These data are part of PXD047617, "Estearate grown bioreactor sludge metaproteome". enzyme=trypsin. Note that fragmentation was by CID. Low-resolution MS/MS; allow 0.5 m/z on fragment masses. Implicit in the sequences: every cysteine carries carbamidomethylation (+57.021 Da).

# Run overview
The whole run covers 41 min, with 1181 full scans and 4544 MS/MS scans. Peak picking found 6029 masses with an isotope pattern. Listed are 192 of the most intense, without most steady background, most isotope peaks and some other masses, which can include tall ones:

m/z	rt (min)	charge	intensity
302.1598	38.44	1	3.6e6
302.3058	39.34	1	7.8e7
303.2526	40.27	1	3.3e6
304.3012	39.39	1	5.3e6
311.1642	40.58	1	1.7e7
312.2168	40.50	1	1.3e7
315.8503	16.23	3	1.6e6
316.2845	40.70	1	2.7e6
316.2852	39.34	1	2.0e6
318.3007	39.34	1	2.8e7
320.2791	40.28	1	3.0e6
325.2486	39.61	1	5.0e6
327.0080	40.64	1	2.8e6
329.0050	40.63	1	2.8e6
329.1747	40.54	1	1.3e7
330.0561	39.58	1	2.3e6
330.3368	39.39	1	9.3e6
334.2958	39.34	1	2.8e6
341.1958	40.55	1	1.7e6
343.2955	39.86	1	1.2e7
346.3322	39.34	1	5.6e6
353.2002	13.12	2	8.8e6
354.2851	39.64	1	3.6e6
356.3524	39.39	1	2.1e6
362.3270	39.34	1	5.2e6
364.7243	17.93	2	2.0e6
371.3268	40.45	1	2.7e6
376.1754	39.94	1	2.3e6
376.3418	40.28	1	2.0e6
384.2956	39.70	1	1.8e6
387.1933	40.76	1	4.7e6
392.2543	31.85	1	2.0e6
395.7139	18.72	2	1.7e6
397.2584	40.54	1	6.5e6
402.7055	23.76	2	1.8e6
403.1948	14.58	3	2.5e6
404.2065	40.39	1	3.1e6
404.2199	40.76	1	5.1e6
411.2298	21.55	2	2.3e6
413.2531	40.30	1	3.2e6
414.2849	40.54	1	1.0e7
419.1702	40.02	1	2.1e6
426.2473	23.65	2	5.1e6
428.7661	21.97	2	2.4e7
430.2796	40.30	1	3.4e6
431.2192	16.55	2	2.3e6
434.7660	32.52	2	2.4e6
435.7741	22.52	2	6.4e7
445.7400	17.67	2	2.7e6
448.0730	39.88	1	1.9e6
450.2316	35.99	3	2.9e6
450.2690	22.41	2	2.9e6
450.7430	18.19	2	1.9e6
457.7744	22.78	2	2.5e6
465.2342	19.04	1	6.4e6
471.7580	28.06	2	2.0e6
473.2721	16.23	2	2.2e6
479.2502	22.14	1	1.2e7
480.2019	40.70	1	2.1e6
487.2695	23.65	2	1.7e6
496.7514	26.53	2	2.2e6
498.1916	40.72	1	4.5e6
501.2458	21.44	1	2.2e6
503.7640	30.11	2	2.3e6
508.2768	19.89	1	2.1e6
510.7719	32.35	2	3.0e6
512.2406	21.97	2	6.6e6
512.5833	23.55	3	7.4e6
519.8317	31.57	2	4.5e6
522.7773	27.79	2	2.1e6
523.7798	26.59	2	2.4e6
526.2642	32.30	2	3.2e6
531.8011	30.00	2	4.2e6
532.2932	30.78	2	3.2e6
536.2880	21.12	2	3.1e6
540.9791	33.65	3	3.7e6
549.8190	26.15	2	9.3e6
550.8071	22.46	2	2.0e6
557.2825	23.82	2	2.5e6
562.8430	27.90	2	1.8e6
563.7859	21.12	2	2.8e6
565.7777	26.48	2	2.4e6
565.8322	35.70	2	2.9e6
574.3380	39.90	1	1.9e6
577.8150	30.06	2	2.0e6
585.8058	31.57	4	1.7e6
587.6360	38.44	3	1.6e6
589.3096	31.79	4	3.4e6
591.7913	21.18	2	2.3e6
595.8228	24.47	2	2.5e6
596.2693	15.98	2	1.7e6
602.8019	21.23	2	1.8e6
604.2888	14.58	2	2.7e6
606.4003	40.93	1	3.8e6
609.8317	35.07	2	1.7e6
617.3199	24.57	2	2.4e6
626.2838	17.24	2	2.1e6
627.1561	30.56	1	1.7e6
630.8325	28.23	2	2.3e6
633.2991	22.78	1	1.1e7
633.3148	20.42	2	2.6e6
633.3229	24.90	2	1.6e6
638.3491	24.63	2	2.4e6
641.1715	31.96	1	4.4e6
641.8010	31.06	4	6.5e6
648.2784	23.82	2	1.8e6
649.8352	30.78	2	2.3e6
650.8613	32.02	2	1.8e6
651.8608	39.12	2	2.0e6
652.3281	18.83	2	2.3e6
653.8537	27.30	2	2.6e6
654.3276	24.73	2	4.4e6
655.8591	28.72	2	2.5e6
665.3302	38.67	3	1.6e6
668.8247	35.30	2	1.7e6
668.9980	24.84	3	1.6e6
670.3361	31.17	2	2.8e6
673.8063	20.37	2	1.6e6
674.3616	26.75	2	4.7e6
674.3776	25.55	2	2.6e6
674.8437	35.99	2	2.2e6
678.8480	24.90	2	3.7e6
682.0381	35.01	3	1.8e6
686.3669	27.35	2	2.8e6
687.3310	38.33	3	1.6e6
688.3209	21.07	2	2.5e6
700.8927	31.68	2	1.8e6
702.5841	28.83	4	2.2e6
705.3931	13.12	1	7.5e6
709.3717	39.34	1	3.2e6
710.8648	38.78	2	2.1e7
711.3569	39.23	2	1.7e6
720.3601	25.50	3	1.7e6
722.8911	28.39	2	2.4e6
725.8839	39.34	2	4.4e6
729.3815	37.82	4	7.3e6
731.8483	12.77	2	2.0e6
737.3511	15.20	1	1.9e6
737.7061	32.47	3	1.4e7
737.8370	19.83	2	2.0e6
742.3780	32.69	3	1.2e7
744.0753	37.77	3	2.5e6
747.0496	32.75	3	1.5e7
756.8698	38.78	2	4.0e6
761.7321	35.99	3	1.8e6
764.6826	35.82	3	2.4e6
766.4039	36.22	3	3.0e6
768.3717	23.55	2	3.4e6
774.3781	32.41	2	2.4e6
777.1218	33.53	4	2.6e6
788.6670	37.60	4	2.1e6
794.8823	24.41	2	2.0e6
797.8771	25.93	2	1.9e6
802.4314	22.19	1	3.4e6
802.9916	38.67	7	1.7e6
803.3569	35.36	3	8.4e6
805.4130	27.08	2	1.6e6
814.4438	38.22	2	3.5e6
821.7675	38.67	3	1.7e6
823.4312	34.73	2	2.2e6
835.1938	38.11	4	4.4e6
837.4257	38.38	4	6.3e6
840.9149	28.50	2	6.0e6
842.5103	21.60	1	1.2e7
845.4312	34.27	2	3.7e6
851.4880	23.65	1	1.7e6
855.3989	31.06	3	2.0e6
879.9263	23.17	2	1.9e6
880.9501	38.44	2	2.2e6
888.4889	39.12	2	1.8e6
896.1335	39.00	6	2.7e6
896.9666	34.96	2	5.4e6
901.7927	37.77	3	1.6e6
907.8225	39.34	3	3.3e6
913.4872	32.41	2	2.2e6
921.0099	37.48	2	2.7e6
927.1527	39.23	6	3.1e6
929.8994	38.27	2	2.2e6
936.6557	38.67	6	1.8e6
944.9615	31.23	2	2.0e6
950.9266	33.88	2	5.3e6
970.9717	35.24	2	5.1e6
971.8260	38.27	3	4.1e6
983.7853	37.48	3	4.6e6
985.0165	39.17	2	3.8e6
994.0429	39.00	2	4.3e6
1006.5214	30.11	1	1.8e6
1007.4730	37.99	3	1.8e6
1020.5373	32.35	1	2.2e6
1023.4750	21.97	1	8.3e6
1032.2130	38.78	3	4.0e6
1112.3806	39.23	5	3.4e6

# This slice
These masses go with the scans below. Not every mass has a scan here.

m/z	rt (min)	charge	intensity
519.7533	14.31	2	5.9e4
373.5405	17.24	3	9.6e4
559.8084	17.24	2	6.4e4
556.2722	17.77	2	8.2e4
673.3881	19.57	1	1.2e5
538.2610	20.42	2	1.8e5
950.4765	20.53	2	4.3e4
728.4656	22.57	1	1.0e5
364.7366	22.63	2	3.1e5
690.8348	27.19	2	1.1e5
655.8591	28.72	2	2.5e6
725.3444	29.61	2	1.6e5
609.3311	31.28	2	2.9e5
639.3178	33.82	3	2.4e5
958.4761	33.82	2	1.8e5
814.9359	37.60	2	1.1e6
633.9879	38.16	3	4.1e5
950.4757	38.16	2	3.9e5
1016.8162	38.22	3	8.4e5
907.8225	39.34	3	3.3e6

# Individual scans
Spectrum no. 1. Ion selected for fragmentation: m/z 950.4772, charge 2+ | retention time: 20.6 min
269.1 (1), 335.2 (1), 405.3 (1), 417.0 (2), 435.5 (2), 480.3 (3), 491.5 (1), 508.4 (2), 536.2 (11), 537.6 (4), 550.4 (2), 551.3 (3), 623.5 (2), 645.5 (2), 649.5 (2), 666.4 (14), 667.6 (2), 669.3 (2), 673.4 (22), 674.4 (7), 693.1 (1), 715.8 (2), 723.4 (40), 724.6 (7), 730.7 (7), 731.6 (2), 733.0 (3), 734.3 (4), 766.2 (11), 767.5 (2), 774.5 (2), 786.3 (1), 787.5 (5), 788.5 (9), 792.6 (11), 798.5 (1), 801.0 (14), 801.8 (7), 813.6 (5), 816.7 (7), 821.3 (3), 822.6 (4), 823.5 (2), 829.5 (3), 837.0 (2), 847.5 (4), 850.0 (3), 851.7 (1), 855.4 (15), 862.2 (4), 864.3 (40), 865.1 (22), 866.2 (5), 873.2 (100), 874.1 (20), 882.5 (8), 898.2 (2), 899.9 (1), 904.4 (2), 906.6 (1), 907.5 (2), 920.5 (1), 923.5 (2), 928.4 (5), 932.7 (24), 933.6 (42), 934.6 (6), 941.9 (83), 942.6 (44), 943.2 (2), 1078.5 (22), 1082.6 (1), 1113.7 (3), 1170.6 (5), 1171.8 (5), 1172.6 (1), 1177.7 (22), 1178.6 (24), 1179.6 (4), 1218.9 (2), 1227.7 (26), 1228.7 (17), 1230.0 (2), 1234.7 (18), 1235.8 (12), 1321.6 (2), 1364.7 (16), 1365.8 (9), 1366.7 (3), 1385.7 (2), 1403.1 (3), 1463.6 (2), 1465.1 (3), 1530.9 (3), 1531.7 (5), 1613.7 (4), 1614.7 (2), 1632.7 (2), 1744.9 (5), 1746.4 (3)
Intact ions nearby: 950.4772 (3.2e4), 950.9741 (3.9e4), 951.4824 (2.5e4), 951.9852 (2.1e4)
Explained peaks: 480.3 = y4-H2O | 536.2 = b5 | 551.3 = y5-H2O | 666.4 = y6 | 673.4 = b6 | 674.4 = b6 iso1 | 723.4 = y7 | 724.6 = y7 iso1 | 766.2 = b15(2+) | 787.5 = b8 | 801.0 = y15(2+) | 822.6 = y8 | 823.5 = y8 iso1 | 873.2 = b17(2+) | 941.9 = p-H2O(2+) | 1078.5 = b10 | 1113.7 = y10 | 1170.6 = y11 | 1177.7 = b11 | 1227.7 = y12 | 1228.7 = y12 iso1 | 1234.7 = b12 | 1235.8 = b12 iso1 | 1364.7 = y13 | 1365.8 = y13 iso1 | 1385.7 = b14-NH3 | 1463.6 = y14 | 1530.9 = b15 | 1613.7 = b16-H2O | 1744.9 = b17
Proposed peptide: GIEHVHGGYQVGPAQTLH (0.99)

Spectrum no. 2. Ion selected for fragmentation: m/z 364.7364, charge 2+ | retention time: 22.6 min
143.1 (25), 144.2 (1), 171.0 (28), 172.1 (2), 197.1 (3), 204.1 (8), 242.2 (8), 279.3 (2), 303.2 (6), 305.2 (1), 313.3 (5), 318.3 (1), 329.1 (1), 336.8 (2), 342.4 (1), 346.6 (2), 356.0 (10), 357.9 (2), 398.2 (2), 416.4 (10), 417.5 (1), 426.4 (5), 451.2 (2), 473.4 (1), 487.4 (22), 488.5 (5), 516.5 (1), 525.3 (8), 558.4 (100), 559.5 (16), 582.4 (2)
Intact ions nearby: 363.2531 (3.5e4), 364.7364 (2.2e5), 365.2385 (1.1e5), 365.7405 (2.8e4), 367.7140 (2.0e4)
Explained peaks: 143.1 = a2 | 171.0 = b2 | 204.1 = y2 | 242.2 = b3 | 303.2 = y3 | 313.3 = b4 | 356.0 = p-H2O(2+) | 416.4 = y4 | 417.5 = y4 iso1 | 426.4 = b5 | 487.4 = y5 | 488.5 = y5 iso1 | 525.3 = b6 | 558.4 = y6 | 559.5 = y6 iso1 | 582.4 = b7
Proposed peptide: GLAAIVGK (0.99)

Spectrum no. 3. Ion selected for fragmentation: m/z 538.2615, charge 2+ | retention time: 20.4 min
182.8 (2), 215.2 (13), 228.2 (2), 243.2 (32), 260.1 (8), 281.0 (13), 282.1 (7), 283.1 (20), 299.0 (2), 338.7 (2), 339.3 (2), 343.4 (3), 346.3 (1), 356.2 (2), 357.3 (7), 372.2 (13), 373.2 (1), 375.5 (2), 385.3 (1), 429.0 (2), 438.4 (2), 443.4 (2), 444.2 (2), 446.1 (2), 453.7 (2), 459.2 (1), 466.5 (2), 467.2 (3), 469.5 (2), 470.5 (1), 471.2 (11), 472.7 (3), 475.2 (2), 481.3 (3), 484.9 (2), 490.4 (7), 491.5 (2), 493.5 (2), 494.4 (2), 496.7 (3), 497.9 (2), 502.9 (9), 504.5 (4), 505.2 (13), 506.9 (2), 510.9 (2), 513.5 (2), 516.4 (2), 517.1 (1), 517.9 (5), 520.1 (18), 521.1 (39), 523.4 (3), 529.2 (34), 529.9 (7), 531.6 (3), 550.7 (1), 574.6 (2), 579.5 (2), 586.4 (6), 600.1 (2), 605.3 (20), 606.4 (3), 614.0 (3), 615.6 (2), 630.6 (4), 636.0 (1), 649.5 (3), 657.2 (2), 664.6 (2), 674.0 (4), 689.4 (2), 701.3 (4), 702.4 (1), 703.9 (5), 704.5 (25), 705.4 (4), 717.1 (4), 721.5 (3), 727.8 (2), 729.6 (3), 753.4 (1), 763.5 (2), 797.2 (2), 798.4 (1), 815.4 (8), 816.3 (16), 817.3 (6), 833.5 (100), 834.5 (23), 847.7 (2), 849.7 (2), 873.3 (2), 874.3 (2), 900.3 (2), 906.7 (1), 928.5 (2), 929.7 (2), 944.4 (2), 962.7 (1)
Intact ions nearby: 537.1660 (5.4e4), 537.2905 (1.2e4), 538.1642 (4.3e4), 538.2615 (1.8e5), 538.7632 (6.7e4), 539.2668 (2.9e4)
Explained peaks: 215.2 = a2 | 243.2 = b2 | 357.3 = y3-H2O | 372.2 = b3 | 373.2 = b3 iso1 | 471.2 = b4 | 490.4 = y4 | 491.5 = y4 iso1 | 529.2 = p-H2O(2+) | 586.4 = b5 | 605.3 = y5 | 606.4 = y5 iso1 | 701.3 = b6 | 702.4 = b6 iso1 | 704.5 = y6 | 705.4 = y6 iso1 | 815.4 = y7-H2O | 816.3 = b7 | 817.3 = b7 iso1 | 833.5 = y7 | 834.5 = y7 iso1
Proposed peptide: LEEVDDDIK (0.98)

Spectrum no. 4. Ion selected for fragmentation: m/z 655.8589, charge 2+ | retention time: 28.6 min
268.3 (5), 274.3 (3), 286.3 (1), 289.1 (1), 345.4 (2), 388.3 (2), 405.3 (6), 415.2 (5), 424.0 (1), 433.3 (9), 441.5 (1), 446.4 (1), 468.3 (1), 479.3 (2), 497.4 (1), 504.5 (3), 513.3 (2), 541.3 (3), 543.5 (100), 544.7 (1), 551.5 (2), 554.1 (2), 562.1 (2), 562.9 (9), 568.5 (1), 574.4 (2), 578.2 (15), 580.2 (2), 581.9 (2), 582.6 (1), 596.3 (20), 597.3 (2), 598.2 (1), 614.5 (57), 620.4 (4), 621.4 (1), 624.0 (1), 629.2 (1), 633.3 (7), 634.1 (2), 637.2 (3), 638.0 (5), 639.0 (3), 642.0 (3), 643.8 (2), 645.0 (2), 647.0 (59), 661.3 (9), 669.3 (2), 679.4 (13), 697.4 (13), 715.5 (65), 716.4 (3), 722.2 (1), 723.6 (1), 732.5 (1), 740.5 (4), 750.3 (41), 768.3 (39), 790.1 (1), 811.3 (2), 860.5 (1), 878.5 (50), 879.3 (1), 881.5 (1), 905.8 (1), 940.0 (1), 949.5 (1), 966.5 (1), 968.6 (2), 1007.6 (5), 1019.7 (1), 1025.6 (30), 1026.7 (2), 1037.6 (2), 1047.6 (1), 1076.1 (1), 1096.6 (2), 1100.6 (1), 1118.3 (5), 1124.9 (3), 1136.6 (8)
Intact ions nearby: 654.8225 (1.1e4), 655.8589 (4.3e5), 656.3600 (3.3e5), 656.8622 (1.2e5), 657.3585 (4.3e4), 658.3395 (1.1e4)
Explained peaks: 268.3 = b3-H2O | 274.3 = y2 | 405.3 = a4 | 415.2 = b4-H2O | 433.3 = b4 | 513.3 = y9(2+) | 543.5 = y5 | 562.9 = y10(2+) | 578.2 = b5-H2O | 596.3 = b5 | 597.3 = b5 iso1 | 614.5 = y6 | 647.0 = p-H2O(2+) | 669.3 = a6 | 679.4 = b6-H2O | 697.4 = b6 | 715.5 = y7 | 716.4 = y7 iso1 | 740.5 = a7 | 750.3 = b7-H2O | 768.3 = b7 | 878.5 = y8 | 1007.6 = y9-H2O | 1025.6 = y9 | 1026.7 = y9 iso1 | 1136.6 = b11
Proposed peptide: VSVFYTAPTAVR (0.99)

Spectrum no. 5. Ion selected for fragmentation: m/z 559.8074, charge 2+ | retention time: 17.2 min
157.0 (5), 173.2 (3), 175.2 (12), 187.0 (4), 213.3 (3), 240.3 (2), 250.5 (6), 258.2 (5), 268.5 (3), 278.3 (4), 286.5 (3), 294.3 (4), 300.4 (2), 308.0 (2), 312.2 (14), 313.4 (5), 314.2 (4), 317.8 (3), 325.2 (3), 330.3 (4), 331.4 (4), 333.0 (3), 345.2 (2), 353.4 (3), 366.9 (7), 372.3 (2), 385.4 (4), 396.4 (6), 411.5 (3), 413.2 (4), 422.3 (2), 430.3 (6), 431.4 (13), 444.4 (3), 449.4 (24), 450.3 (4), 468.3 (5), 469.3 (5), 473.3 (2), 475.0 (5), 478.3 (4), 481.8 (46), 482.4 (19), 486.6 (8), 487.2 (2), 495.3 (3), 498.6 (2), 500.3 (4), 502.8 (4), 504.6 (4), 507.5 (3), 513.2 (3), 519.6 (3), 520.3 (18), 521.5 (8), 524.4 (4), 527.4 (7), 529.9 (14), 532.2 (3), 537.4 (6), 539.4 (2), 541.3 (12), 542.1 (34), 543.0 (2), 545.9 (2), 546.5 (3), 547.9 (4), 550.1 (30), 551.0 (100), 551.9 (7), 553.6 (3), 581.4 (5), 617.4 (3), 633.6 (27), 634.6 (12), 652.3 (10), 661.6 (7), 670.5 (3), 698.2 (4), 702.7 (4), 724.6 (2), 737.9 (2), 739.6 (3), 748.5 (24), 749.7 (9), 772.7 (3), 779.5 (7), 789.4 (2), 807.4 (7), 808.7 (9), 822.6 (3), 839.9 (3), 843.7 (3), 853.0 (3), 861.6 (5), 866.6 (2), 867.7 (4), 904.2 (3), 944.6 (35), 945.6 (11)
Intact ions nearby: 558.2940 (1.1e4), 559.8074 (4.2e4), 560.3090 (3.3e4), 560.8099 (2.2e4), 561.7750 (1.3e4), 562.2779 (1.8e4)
Explained peaks: 175.2 = y1 | 240.3 = b3-H2O | 258.2 = b3 | 294.3 = y2-H2O | 312.2 = y2 | 431.4 = y7(2+) or y3-H2O | 449.4 = y3 | 450.3 = y3 iso1 | 468.3 = b5-H2O | 481.8 = y8(2+) | 520.3 = y4 | 521.5 = y4 iso1 | 551.0 = p-H2O(2+) | 581.4 = b6-H2O | 633.6 = y5 | 634.6 = y5 iso1 | 670.5 = b7 | 748.5 = y6 | 749.7 = y6 iso1 | 861.6 = y7 | 944.6 = b9
Proposed peptide: GVTIDIAHHR (0.99)

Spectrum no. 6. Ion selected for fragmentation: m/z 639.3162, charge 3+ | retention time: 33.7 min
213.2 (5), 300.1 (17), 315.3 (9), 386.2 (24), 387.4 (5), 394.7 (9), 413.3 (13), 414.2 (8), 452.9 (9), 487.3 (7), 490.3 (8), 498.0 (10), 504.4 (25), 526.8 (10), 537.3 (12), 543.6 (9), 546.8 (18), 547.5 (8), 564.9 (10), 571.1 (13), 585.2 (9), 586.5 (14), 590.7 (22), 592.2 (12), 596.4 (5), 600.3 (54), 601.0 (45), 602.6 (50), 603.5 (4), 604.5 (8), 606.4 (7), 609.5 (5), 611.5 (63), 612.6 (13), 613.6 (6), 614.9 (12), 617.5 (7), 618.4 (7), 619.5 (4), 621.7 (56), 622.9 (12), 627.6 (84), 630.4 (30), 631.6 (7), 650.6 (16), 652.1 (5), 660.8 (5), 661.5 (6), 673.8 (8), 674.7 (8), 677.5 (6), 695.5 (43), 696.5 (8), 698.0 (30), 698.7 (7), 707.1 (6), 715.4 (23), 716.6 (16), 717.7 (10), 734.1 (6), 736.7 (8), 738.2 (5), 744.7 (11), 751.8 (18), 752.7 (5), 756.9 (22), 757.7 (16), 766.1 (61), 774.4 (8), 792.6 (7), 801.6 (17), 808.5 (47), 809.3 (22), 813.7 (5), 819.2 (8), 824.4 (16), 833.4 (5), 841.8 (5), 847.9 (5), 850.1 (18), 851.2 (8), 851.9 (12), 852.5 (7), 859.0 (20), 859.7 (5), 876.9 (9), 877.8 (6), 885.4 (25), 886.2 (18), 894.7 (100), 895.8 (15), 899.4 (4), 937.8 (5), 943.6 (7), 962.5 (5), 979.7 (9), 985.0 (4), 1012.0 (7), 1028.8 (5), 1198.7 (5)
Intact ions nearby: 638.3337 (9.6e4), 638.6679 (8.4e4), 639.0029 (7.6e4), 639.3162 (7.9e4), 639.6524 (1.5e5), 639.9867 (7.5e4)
Explained peaks: 315.3 = b4 | 386.2 = b5 | 387.4 = b5 iso1 | 487.3 = y4-NH3 | 490.3 = y9(2+) | 498.0 = b11(2+) | 504.4 = y4 | 546.8 = y10(2+) | 596.4 = b7 | 600.3 = b13(2+) | 602.6 = y11-H2O(2+) | 611.5 = y11(2+) | 617.5 = y5 | 650.6 = b14(2+) | 660.8 = y12(2+) | 677.5 = b8-H2O | 695.5 = b8 | 696.5 = b8 iso1 | 698.0 = b15-H2O(2+) | 707.1 = b15(2+) | 766.1 = y14(2+) | 801.6 = y15(2+) | 824.4 = b9 | 859.0 = y16(2+) | 894.7 = y17(2+) | 979.7 = y9 | 1198.7 = b13
Proposed peptide: GAADAPLVEIGM[Oxidation]GTLDQNK (0.99)

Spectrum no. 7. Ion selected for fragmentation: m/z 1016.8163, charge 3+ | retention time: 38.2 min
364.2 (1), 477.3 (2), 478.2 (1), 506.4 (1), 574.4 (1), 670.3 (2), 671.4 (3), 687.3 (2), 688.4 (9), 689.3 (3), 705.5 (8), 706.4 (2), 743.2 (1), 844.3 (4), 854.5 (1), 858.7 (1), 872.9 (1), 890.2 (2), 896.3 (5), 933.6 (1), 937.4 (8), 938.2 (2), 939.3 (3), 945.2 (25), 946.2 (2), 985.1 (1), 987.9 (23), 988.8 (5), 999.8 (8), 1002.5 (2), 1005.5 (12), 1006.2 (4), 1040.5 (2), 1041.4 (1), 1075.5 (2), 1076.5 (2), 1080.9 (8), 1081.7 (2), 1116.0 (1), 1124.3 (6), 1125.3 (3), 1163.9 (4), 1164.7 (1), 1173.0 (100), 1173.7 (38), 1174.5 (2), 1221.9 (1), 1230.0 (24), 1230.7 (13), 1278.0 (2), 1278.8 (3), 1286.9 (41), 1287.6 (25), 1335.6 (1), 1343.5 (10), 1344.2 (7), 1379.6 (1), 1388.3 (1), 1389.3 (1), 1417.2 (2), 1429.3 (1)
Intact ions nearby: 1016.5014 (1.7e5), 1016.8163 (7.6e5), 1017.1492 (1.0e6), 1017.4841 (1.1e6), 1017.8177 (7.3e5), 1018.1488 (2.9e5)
Explained peaks: 687.3 = b6-H2O | 688.4 = b6-NH3 | 689.3 = b6-NH3 iso1 | 705.5 = b6 | 706.4 = b6 iso1 | 844.3 = y15(2+) | 937.4 = y16(2+) | 945.2 = y24(3+) | 987.9 = y17(2+) | 1080.9 = y18(2+) | 1124.3 = y19(2+) | 1173.0 = y20(2+) | 1230.0 = y21(2+) | 1286.9 = y22(2+) | 1343.5 = y23(2+)
Proposed peptide: TDFINNPSWTWTTTEQDIGSHTIEVR (0.90)

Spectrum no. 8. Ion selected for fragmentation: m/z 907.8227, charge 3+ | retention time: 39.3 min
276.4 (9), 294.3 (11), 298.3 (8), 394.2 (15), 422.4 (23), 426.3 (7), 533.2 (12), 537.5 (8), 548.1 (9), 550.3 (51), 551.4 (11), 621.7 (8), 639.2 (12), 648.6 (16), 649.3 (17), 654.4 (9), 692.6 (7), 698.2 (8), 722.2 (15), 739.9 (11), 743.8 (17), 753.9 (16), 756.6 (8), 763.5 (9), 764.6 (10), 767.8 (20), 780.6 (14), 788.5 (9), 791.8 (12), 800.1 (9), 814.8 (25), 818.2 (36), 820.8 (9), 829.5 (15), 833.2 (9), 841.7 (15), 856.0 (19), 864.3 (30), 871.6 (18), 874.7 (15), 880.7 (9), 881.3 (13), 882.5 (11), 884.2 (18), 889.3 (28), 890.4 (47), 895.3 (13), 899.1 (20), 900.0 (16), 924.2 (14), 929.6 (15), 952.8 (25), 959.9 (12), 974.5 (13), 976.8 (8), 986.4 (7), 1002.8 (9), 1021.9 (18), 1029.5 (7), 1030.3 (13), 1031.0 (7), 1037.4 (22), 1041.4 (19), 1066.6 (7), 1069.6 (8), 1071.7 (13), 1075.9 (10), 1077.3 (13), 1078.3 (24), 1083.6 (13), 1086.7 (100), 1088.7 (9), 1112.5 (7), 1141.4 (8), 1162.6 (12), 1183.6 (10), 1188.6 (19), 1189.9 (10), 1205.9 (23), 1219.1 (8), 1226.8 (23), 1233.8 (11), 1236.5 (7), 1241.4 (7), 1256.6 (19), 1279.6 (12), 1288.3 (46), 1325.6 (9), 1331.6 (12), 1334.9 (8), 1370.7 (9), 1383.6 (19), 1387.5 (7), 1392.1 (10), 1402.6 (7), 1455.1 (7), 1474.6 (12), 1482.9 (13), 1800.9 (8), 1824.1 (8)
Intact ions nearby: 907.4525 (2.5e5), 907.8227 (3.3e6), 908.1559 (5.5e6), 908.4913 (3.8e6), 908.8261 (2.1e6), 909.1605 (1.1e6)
Explained peaks: 294.3 = y2 | 422.4 = y3 | 426.3 = b5-NH3 | 550.3 = y4 | 551.4 = y4 iso1 | 764.6 = b17-H2O(2+) | 767.8 = y15(2+) | 818.2 = y16(2+) or b8 | 829.5 = y7-H2O | 874.7 = y17(2+) | 952.8 = y19(2+) | 974.5 = b10 | 976.8 = y8 | 1030.3 = b22(2+) | 1066.6 = y21-H2O(2+) | 1069.6 = b11-H2O | 1075.9 = y21(2+) or y9 | 1086.7 = b23(2+) | 1183.6 = y23(2+) | 1188.6 = b12 | 1219.1 = y24(2+) | 1288.3 = b26(2+) | 1334.9 = y12 | 1474.6 = b16
Proposed peptide: VNAASEFVVGLTGAASATVEALIQQFK (0.90)

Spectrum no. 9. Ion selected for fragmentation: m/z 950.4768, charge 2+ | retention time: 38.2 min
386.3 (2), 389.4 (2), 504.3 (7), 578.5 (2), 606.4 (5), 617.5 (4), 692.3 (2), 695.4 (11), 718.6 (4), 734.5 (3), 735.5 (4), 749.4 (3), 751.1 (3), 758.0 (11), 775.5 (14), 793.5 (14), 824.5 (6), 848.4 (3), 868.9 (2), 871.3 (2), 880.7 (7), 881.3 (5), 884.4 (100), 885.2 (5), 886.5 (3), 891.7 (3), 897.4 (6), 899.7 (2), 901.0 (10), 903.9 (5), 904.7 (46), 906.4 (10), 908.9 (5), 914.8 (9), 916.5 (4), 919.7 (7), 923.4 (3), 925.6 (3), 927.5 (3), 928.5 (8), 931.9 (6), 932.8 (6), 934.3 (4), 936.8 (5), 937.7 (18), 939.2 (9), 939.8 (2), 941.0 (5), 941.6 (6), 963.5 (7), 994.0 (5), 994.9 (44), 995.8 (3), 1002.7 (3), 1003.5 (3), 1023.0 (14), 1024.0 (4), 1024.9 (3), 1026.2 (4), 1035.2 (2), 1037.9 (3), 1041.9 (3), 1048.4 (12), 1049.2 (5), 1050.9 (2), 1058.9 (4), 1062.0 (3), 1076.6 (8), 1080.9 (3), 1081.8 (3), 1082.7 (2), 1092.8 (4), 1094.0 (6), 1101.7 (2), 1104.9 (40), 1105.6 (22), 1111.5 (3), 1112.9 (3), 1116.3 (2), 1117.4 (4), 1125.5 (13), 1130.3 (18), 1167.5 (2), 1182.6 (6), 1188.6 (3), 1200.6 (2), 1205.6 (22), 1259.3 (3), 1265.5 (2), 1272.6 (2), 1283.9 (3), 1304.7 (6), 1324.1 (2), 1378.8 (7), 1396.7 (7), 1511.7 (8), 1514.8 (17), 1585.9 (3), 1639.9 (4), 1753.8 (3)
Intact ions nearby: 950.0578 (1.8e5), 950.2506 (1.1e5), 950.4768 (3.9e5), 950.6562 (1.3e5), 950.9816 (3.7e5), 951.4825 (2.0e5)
Against scan 6, the neutral mass is about 15.99 Da lighter. The peaks in common include scan 6's b5, b8, b9, y4 and y5. Shifted by that mass, divided by the ion's charge: that scan's b13 to 1182.6, y9 to 963.5, y14(2+) to 758.0, y15(2+) to 793.5.
Explained peaks: 386.3 = b5 | 389.4 = y3 | 504.3 = y4 | 617.5 = y5 | 695.4 = b8 | 718.6 = y6 | 758.0 = y14(2+) | 775.5 = y7 | 793.5 = y15(2+) | 824.5 = b9 | 906.4 = y8 | 937.7 = b10 | 963.5 = y9 | 994.9 = b11 | 995.8 = b11 iso1 | 1076.6 = y10 | 1125.5 = b12 | 1182.6 = b13 | 1188.6 = y11-NH3 | 1205.6 = y11 | 1283.9 = b14 | 1304.7 = y12 | 1378.8 = b15-H2O | 1396.7 = b15 | 1511.7 = b16 | 1514.8 = y14 | 1585.9 = y15 | 1639.9 = b17
Proposed peptide: GAADAPLVEIGMGTLDQNK (0.99)

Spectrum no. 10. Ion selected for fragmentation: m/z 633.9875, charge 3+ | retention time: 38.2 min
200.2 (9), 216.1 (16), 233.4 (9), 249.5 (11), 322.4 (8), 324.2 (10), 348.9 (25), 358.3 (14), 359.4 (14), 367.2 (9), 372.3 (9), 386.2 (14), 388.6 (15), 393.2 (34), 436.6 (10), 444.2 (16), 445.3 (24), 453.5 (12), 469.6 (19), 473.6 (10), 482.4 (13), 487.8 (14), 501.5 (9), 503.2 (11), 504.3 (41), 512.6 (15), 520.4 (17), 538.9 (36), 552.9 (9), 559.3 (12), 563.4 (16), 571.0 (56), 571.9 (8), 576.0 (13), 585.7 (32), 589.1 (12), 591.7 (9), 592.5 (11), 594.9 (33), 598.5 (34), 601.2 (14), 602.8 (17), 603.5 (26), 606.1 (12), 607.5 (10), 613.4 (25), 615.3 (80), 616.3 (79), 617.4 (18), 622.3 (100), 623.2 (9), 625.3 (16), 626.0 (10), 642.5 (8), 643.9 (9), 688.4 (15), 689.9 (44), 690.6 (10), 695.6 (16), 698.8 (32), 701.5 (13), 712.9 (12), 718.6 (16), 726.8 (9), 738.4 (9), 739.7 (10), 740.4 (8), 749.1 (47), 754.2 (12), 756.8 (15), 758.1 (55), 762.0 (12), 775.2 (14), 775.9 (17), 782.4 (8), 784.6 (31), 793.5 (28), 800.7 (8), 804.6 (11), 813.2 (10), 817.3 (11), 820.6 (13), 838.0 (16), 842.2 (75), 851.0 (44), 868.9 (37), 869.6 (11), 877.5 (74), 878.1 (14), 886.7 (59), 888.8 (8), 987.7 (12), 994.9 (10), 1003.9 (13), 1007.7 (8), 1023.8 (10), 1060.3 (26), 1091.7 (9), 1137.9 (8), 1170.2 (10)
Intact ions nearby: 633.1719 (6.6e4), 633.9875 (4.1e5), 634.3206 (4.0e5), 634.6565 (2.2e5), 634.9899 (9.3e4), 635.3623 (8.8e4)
The same neutral mass as scan 9, at another charge and at about the same time. Recurring here: scan 9's b5, y4, y7, y14(2+) and y15(2+).
Explained peaks: 200.2 = b3 | 386.2 = b5 | 482.4 = y9(2+) | 504.3 = y4 | 538.9 = y10(2+) | 563.4 = b12(2+) | 591.7 = b13(2+) | 603.5 = y11(2+) | 642.5 = b14(2+) | 689.9 = b15-H2O(2+) | 698.8 = b15(2+) | 758.1 = y14(2+) | 775.2 = y7 | 793.5 = y15(2+) | 820.6 = b17(2+) | 851.0 = y16(2+) | 877.5 = b18(2+) | 886.7 = y17(2+)
Proposed peptide: GAADAPLVEIGMGTLDQNK (0.99)

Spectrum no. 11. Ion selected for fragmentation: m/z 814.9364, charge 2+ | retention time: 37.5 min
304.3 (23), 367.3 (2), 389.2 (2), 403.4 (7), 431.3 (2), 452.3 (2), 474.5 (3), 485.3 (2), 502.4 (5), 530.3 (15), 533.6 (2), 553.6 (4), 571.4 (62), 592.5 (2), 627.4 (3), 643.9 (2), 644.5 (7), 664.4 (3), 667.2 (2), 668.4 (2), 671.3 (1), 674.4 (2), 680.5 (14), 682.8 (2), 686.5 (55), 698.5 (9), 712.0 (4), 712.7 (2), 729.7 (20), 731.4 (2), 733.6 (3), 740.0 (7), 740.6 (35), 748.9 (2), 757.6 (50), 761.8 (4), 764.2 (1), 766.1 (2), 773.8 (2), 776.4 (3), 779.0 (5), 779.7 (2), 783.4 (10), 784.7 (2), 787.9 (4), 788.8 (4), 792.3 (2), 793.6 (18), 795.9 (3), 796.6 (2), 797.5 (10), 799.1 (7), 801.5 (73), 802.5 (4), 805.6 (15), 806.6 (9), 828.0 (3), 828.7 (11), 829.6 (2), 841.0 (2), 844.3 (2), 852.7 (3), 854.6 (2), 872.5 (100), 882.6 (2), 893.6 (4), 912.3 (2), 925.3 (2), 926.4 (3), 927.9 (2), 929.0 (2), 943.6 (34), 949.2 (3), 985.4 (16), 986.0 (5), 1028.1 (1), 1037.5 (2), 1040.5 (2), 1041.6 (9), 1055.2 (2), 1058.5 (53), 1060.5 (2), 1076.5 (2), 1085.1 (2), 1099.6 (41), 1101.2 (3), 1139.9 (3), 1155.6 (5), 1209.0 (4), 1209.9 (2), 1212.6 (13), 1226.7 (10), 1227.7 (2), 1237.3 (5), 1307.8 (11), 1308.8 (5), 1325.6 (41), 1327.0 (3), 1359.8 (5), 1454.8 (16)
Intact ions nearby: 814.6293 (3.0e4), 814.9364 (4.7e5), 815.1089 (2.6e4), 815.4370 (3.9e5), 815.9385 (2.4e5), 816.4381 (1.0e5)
Explained peaks: 304.3 = y2 | 403.4 = y3 | 474.5 = y4 | 502.4 = a5 | 530.3 = b5 | 571.4 = y5 | 627.4 = b6-NH3 | 644.5 = b6 | 680.5 = y12(2+) | 686.5 = y6 | 757.6 = b7 | 783.4 = y7-H2O | 801.5 = y7 | 802.5 = y7 iso1 | 828.7 = b8 | 829.6 = b8 iso1 | 872.5 = y8 | 943.6 = b9 | 1041.6 = b10-NH3 | 1058.5 = b10 | 1099.6 = y10 | 1155.6 = b11 | 1212.6 = y11 | 1226.7 = b12 | 1227.7 = b12 iso1 | 1307.8 = b13-H2O | 1359.8 = y12 | 1454.8 = b14
Proposed peptide: AVVFLNLADDPAVER (0.99)

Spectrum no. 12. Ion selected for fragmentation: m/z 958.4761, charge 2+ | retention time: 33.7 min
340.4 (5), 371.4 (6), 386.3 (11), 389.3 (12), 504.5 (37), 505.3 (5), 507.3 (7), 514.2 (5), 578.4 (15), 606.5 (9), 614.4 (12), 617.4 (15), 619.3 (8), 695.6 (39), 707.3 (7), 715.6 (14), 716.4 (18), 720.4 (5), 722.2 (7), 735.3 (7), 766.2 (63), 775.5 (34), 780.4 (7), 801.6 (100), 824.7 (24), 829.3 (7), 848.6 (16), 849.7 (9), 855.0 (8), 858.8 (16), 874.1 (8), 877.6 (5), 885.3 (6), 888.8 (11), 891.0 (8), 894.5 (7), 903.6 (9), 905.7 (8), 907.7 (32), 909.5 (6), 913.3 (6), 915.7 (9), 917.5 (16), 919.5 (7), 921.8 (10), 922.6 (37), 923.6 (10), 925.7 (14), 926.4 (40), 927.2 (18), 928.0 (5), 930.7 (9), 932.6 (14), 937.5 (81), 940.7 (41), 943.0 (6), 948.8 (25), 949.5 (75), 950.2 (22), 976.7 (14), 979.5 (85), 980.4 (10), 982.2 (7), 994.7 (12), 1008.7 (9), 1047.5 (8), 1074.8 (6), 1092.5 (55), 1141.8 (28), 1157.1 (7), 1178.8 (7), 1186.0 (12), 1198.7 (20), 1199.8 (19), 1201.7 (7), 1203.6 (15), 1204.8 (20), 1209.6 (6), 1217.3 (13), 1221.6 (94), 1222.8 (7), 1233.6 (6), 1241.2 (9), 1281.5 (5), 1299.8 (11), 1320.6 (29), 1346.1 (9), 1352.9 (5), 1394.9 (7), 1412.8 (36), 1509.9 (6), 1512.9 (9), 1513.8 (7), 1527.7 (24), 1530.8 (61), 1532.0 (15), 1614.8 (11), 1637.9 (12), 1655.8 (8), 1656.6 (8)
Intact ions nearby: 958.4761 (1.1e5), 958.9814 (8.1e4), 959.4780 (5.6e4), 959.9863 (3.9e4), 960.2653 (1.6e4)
The same neutral mass as scan 6, at another charge and at about the same time. The peaks in common include scan 6's b9, b13, y4, y5, y9, y14(2+), y15(2+) and y17(2+).
Explained peaks: 371.4 = y3-H2O | 386.3 = b5 | 389.3 = y3 | 504.5 = y4 | 505.3 = y4 iso1 | 578.4 = b7-H2O | 617.4 = y5 | 695.6 = b8 | 766.2 = y14(2+) | 775.5 = y7 | 801.6 = y15(2+) | 824.7 = b9 | 894.5 = y17(2+) | 909.5 = a10 | 919.5 = b10-H2O | 922.6 = y8 | 923.6 = y8 iso1 | 937.5 = b10 | 949.5 = p-H2O(2+) | 976.7 = b11-H2O | 979.5 = y9 | 980.4 = y9 iso1 | 994.7 = b11 | 1092.5 = y10 | 1141.8 = b12 | 1198.7 = b13 | 1199.8 = b13 iso1 | 1203.6 = y11-H2O | 1221.6 = y11 | 1222.8 = y11 iso1 | 1281.5 = b14-H2O | 1299.8 = b14 | 1320.6 = y12 | 1394.9 = b15-H2O | 1412.8 = b15 | 1509.9 = b16-H2O | 1512.9 = y14-H2O | 1527.7 = b16 | 1530.8 = y14 | 1532.0 = y14 iso1 | 1637.9 = b17-H2O | 1655.8 = b17 | 1656.6 = b17 iso1
Proposed peptide: GAADAPLVEIGM[Oxidation]GTLDQNK (0.99)

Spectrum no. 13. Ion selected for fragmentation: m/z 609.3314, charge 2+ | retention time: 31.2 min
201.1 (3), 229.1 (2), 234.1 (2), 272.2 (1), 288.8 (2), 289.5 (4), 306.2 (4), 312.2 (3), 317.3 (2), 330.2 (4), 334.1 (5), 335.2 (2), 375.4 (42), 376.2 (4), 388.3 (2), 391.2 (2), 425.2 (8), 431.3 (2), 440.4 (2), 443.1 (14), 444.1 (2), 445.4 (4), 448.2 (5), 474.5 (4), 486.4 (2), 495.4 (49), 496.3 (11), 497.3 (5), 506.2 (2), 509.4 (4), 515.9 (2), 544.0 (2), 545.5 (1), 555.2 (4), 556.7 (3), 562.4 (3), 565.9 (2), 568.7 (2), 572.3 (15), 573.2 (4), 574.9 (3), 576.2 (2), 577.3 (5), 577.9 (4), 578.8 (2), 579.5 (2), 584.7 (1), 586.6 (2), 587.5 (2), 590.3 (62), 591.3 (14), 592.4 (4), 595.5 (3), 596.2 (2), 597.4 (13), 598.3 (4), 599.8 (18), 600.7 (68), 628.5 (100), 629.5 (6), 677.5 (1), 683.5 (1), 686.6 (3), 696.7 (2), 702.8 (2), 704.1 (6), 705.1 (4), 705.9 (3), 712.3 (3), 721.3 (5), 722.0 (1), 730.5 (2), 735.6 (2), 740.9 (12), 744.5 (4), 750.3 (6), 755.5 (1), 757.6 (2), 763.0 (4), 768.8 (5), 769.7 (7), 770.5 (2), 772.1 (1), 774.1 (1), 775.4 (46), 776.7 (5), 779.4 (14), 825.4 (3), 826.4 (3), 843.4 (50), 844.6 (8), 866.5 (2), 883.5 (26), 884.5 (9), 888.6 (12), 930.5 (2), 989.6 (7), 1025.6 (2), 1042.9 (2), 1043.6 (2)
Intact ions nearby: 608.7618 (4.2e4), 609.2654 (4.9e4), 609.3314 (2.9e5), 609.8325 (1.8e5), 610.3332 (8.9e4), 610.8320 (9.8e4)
Explained peaks: 201.1 = a2 | 229.1 = b2 | 312.2 = b3-H2O | 330.2 = b3 | 375.4 = y3 | 376.2 = y3 iso1 | 425.2 = b4-H2O | 443.1 = b4 | 444.1 = b4 iso1 | 495.4 = y9(2+) | 572.3 = b5-H2O | 573.2 = b5-H2O iso1 | 590.3 = b5 | 591.3 = b5 iso1 | 600.7 = p-H2O(2+) | 628.5 = y6 | 629.5 = y6 iso1 | 744.5 = b7 | 775.4 = y7 | 825.4 = b8-H2O | 843.4 = b8 | 844.6 = b8 iso1 | 888.6 = y8 | 930.5 = b9 | 989.6 = y9
Proposed peptide: DITLM[Oxidation]PGVSIR (0.99)

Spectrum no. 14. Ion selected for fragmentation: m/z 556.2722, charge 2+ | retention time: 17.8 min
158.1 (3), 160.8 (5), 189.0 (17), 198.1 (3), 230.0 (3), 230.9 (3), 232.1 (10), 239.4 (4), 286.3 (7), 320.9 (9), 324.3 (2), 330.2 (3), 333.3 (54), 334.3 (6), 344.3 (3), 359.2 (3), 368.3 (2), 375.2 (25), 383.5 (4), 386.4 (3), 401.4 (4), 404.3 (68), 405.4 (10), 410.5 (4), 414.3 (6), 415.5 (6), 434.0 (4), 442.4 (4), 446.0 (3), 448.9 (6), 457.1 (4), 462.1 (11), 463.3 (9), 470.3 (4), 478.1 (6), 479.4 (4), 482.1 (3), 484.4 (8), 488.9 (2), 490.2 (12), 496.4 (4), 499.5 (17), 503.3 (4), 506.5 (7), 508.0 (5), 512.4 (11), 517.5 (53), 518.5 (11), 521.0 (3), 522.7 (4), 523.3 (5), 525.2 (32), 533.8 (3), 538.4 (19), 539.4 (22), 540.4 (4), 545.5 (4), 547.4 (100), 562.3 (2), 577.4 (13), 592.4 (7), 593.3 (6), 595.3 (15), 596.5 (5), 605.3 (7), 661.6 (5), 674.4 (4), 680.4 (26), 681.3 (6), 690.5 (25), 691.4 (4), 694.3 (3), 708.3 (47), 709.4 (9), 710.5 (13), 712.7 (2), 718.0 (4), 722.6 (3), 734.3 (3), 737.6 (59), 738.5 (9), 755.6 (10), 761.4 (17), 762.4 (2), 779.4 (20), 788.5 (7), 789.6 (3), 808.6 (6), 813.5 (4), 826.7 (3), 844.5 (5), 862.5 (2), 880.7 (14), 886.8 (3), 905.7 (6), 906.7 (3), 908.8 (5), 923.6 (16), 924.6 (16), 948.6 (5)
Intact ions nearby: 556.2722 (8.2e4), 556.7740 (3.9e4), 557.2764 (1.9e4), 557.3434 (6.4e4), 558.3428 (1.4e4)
Explained peaks: 189.0 = b2 | 232.1 = y2 | 286.3 = b3-H2O | 333.3 = y3 | 375.2 = b4 | 404.3 = y4 | 405.4 = y4 iso1 | 414.3 = b5-H2O | 499.5 = y5-H2O | 517.5 = y5 | 518.5 = y5 iso1 | 547.4 = p-H2O(2+) | 577.4 = b6-H2O | 595.3 = b6 | 596.5 = b6 iso1 | 680.4 = y6 | 681.3 = y6 iso1 | 690.5 = b7-H2O | 691.4 = b7-H2O iso1 | 708.3 = b7 | 709.4 = b7 iso1 | 737.6 = y7 | 738.5 = y7 iso1 | 761.4 = b8-H2O | 762.4 = b8-H2O iso1 | 779.4 = b8 | 808.6 = y8 | 862.5 = b9-H2O | 880.7 = b9 | 923.6 = y9
Proposed peptide: TSDAGYIATGR (0.99)

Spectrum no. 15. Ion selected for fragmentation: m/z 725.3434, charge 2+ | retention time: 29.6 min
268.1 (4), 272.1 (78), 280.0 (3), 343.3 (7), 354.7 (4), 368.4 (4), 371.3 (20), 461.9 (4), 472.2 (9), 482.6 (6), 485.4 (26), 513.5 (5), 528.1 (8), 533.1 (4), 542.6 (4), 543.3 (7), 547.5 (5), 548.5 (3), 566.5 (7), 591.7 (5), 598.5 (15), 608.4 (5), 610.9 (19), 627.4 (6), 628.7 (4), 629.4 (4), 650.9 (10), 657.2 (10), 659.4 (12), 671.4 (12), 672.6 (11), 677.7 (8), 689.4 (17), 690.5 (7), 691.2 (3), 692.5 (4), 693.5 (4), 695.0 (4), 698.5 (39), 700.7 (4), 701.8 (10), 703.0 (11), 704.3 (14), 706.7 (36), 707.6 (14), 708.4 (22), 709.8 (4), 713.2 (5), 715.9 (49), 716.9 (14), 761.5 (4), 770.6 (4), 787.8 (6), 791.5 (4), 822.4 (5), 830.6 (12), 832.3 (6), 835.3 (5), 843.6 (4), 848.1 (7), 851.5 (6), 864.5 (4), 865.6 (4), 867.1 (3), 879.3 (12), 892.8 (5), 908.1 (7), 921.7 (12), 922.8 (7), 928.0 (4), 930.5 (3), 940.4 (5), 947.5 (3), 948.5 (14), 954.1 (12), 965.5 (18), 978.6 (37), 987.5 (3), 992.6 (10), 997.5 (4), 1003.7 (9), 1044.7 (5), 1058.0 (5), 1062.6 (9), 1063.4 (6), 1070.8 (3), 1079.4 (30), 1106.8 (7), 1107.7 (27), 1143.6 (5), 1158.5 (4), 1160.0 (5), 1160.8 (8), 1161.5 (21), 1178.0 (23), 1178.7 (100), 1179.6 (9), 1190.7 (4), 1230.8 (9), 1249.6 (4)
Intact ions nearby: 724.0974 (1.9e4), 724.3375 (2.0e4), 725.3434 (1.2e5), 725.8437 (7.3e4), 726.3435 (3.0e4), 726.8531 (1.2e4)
Explained peaks: 272.1 = y2 | 343.3 = b3 | 371.3 = y3 | 472.2 = b4 | 485.4 = y4 | 598.5 = y5 | 610.9 = y10(2+) | 671.4 = b6-H2O | 689.4 = b6 | 690.5 = b6 iso1 | 715.9 = p-H2O(2+) | 761.5 = y6 | 921.7 = y7 | 922.8 = y7 iso1 | 947.5 = b8-H2O | 948.5 = b8-NH3 | 965.5 = b8 | 978.6 = y8 | 1062.6 = b9-NH3 | 1063.4 = b9-NH3 iso1 | 1079.4 = b9 | 1107.7 = y9 | 1161.5 = b10-NH3 | 1178.7 = b10 | 1179.6 = b10 iso1
Proposed peptide: DNIEGCYLNVPR (0.99)

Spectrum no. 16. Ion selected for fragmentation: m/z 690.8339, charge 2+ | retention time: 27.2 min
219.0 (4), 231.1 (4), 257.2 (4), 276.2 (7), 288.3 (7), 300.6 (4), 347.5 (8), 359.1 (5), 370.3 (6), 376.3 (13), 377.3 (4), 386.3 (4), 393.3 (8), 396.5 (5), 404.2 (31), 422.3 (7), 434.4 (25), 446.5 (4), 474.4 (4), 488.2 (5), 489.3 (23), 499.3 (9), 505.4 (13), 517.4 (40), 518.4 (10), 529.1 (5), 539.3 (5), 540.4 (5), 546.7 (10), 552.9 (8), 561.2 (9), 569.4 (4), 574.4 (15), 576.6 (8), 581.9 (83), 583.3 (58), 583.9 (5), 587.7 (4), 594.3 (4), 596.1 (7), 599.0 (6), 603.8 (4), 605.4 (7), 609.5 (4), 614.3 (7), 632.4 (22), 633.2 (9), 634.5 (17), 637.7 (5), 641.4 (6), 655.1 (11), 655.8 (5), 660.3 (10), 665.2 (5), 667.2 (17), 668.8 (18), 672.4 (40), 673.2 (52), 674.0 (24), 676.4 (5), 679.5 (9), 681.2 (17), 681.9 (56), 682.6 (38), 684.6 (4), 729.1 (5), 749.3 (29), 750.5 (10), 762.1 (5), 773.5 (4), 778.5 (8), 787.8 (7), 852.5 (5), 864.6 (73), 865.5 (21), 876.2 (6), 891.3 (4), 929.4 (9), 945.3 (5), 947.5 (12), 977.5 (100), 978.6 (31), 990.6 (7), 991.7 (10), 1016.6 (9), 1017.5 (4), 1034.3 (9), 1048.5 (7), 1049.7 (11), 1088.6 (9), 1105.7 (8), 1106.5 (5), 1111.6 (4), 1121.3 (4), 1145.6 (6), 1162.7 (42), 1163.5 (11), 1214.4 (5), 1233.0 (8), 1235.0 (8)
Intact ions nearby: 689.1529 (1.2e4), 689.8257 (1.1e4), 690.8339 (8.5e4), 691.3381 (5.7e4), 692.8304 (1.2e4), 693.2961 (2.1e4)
Explained peaks: 276.2 = b3 | 376.3 = a5 | 386.3 = b5-H2O | 404.2 = b5 | 434.4 = y4 | 489.3 = a6 or y9(2+) | 499.3 = b6-H2O | 505.4 = y5 | 517.4 = b6 | 518.4 = b6 iso1 | 581.9 = y12(2+) | 614.3 = b7-H2O | 632.4 = b7 | 634.5 = y6 | 681.9 = p-H2O(2+) | 749.3 = y7 | 750.5 = y7 iso1 | 864.6 = y8 | 865.5 = y8 iso1 | 947.5 = b10 | 977.5 = y9 | 978.6 = y9 iso1 | 1016.6 = b11-H2O | 1017.5 = b11-H2O iso1 | 1048.5 = y10 | 1088.6 = y11-NH3 | 1105.7 = y11 | 1145.6 = y12-NH3 | 1162.7 = y12 | 1163.5 = y12 iso1
Proposed peptide: AFGGALDDEASSIK (0.99)

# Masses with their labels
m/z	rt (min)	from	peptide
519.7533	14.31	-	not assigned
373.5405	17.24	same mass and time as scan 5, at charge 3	GVTIDIAHHR
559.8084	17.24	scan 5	GVTIDIAHHR
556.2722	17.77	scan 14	TSDAGYIATGR
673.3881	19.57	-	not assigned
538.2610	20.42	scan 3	LEEVDDDIK
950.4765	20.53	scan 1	GIEHVHGGYQVGPAQTLH
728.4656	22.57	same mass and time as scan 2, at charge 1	GLAAIVGK
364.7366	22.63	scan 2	GLAAIVGK
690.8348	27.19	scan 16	AFGGALDDEASSIK
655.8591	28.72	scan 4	VSVFYTAPTAVR
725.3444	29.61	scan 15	DNIEGCYLNVPR
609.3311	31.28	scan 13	DITLM[Oxidation]PGVSIR
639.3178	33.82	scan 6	GAADAPLVEIGM[Oxidation]GTLDQNK
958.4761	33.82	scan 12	GAADAPLVEIGM[Oxidation]GTLDQNK
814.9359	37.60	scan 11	AVVFLNLADDPAVER
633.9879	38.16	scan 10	GAADAPLVEIGMGTLDQNK
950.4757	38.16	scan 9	GAADAPLVEIGMGTLDQNK
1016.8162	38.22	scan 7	TDFINNPSWTWTTTEQDIGSHTIEVR
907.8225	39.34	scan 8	VNAASEFVVGLTGAASATVEALIQQFK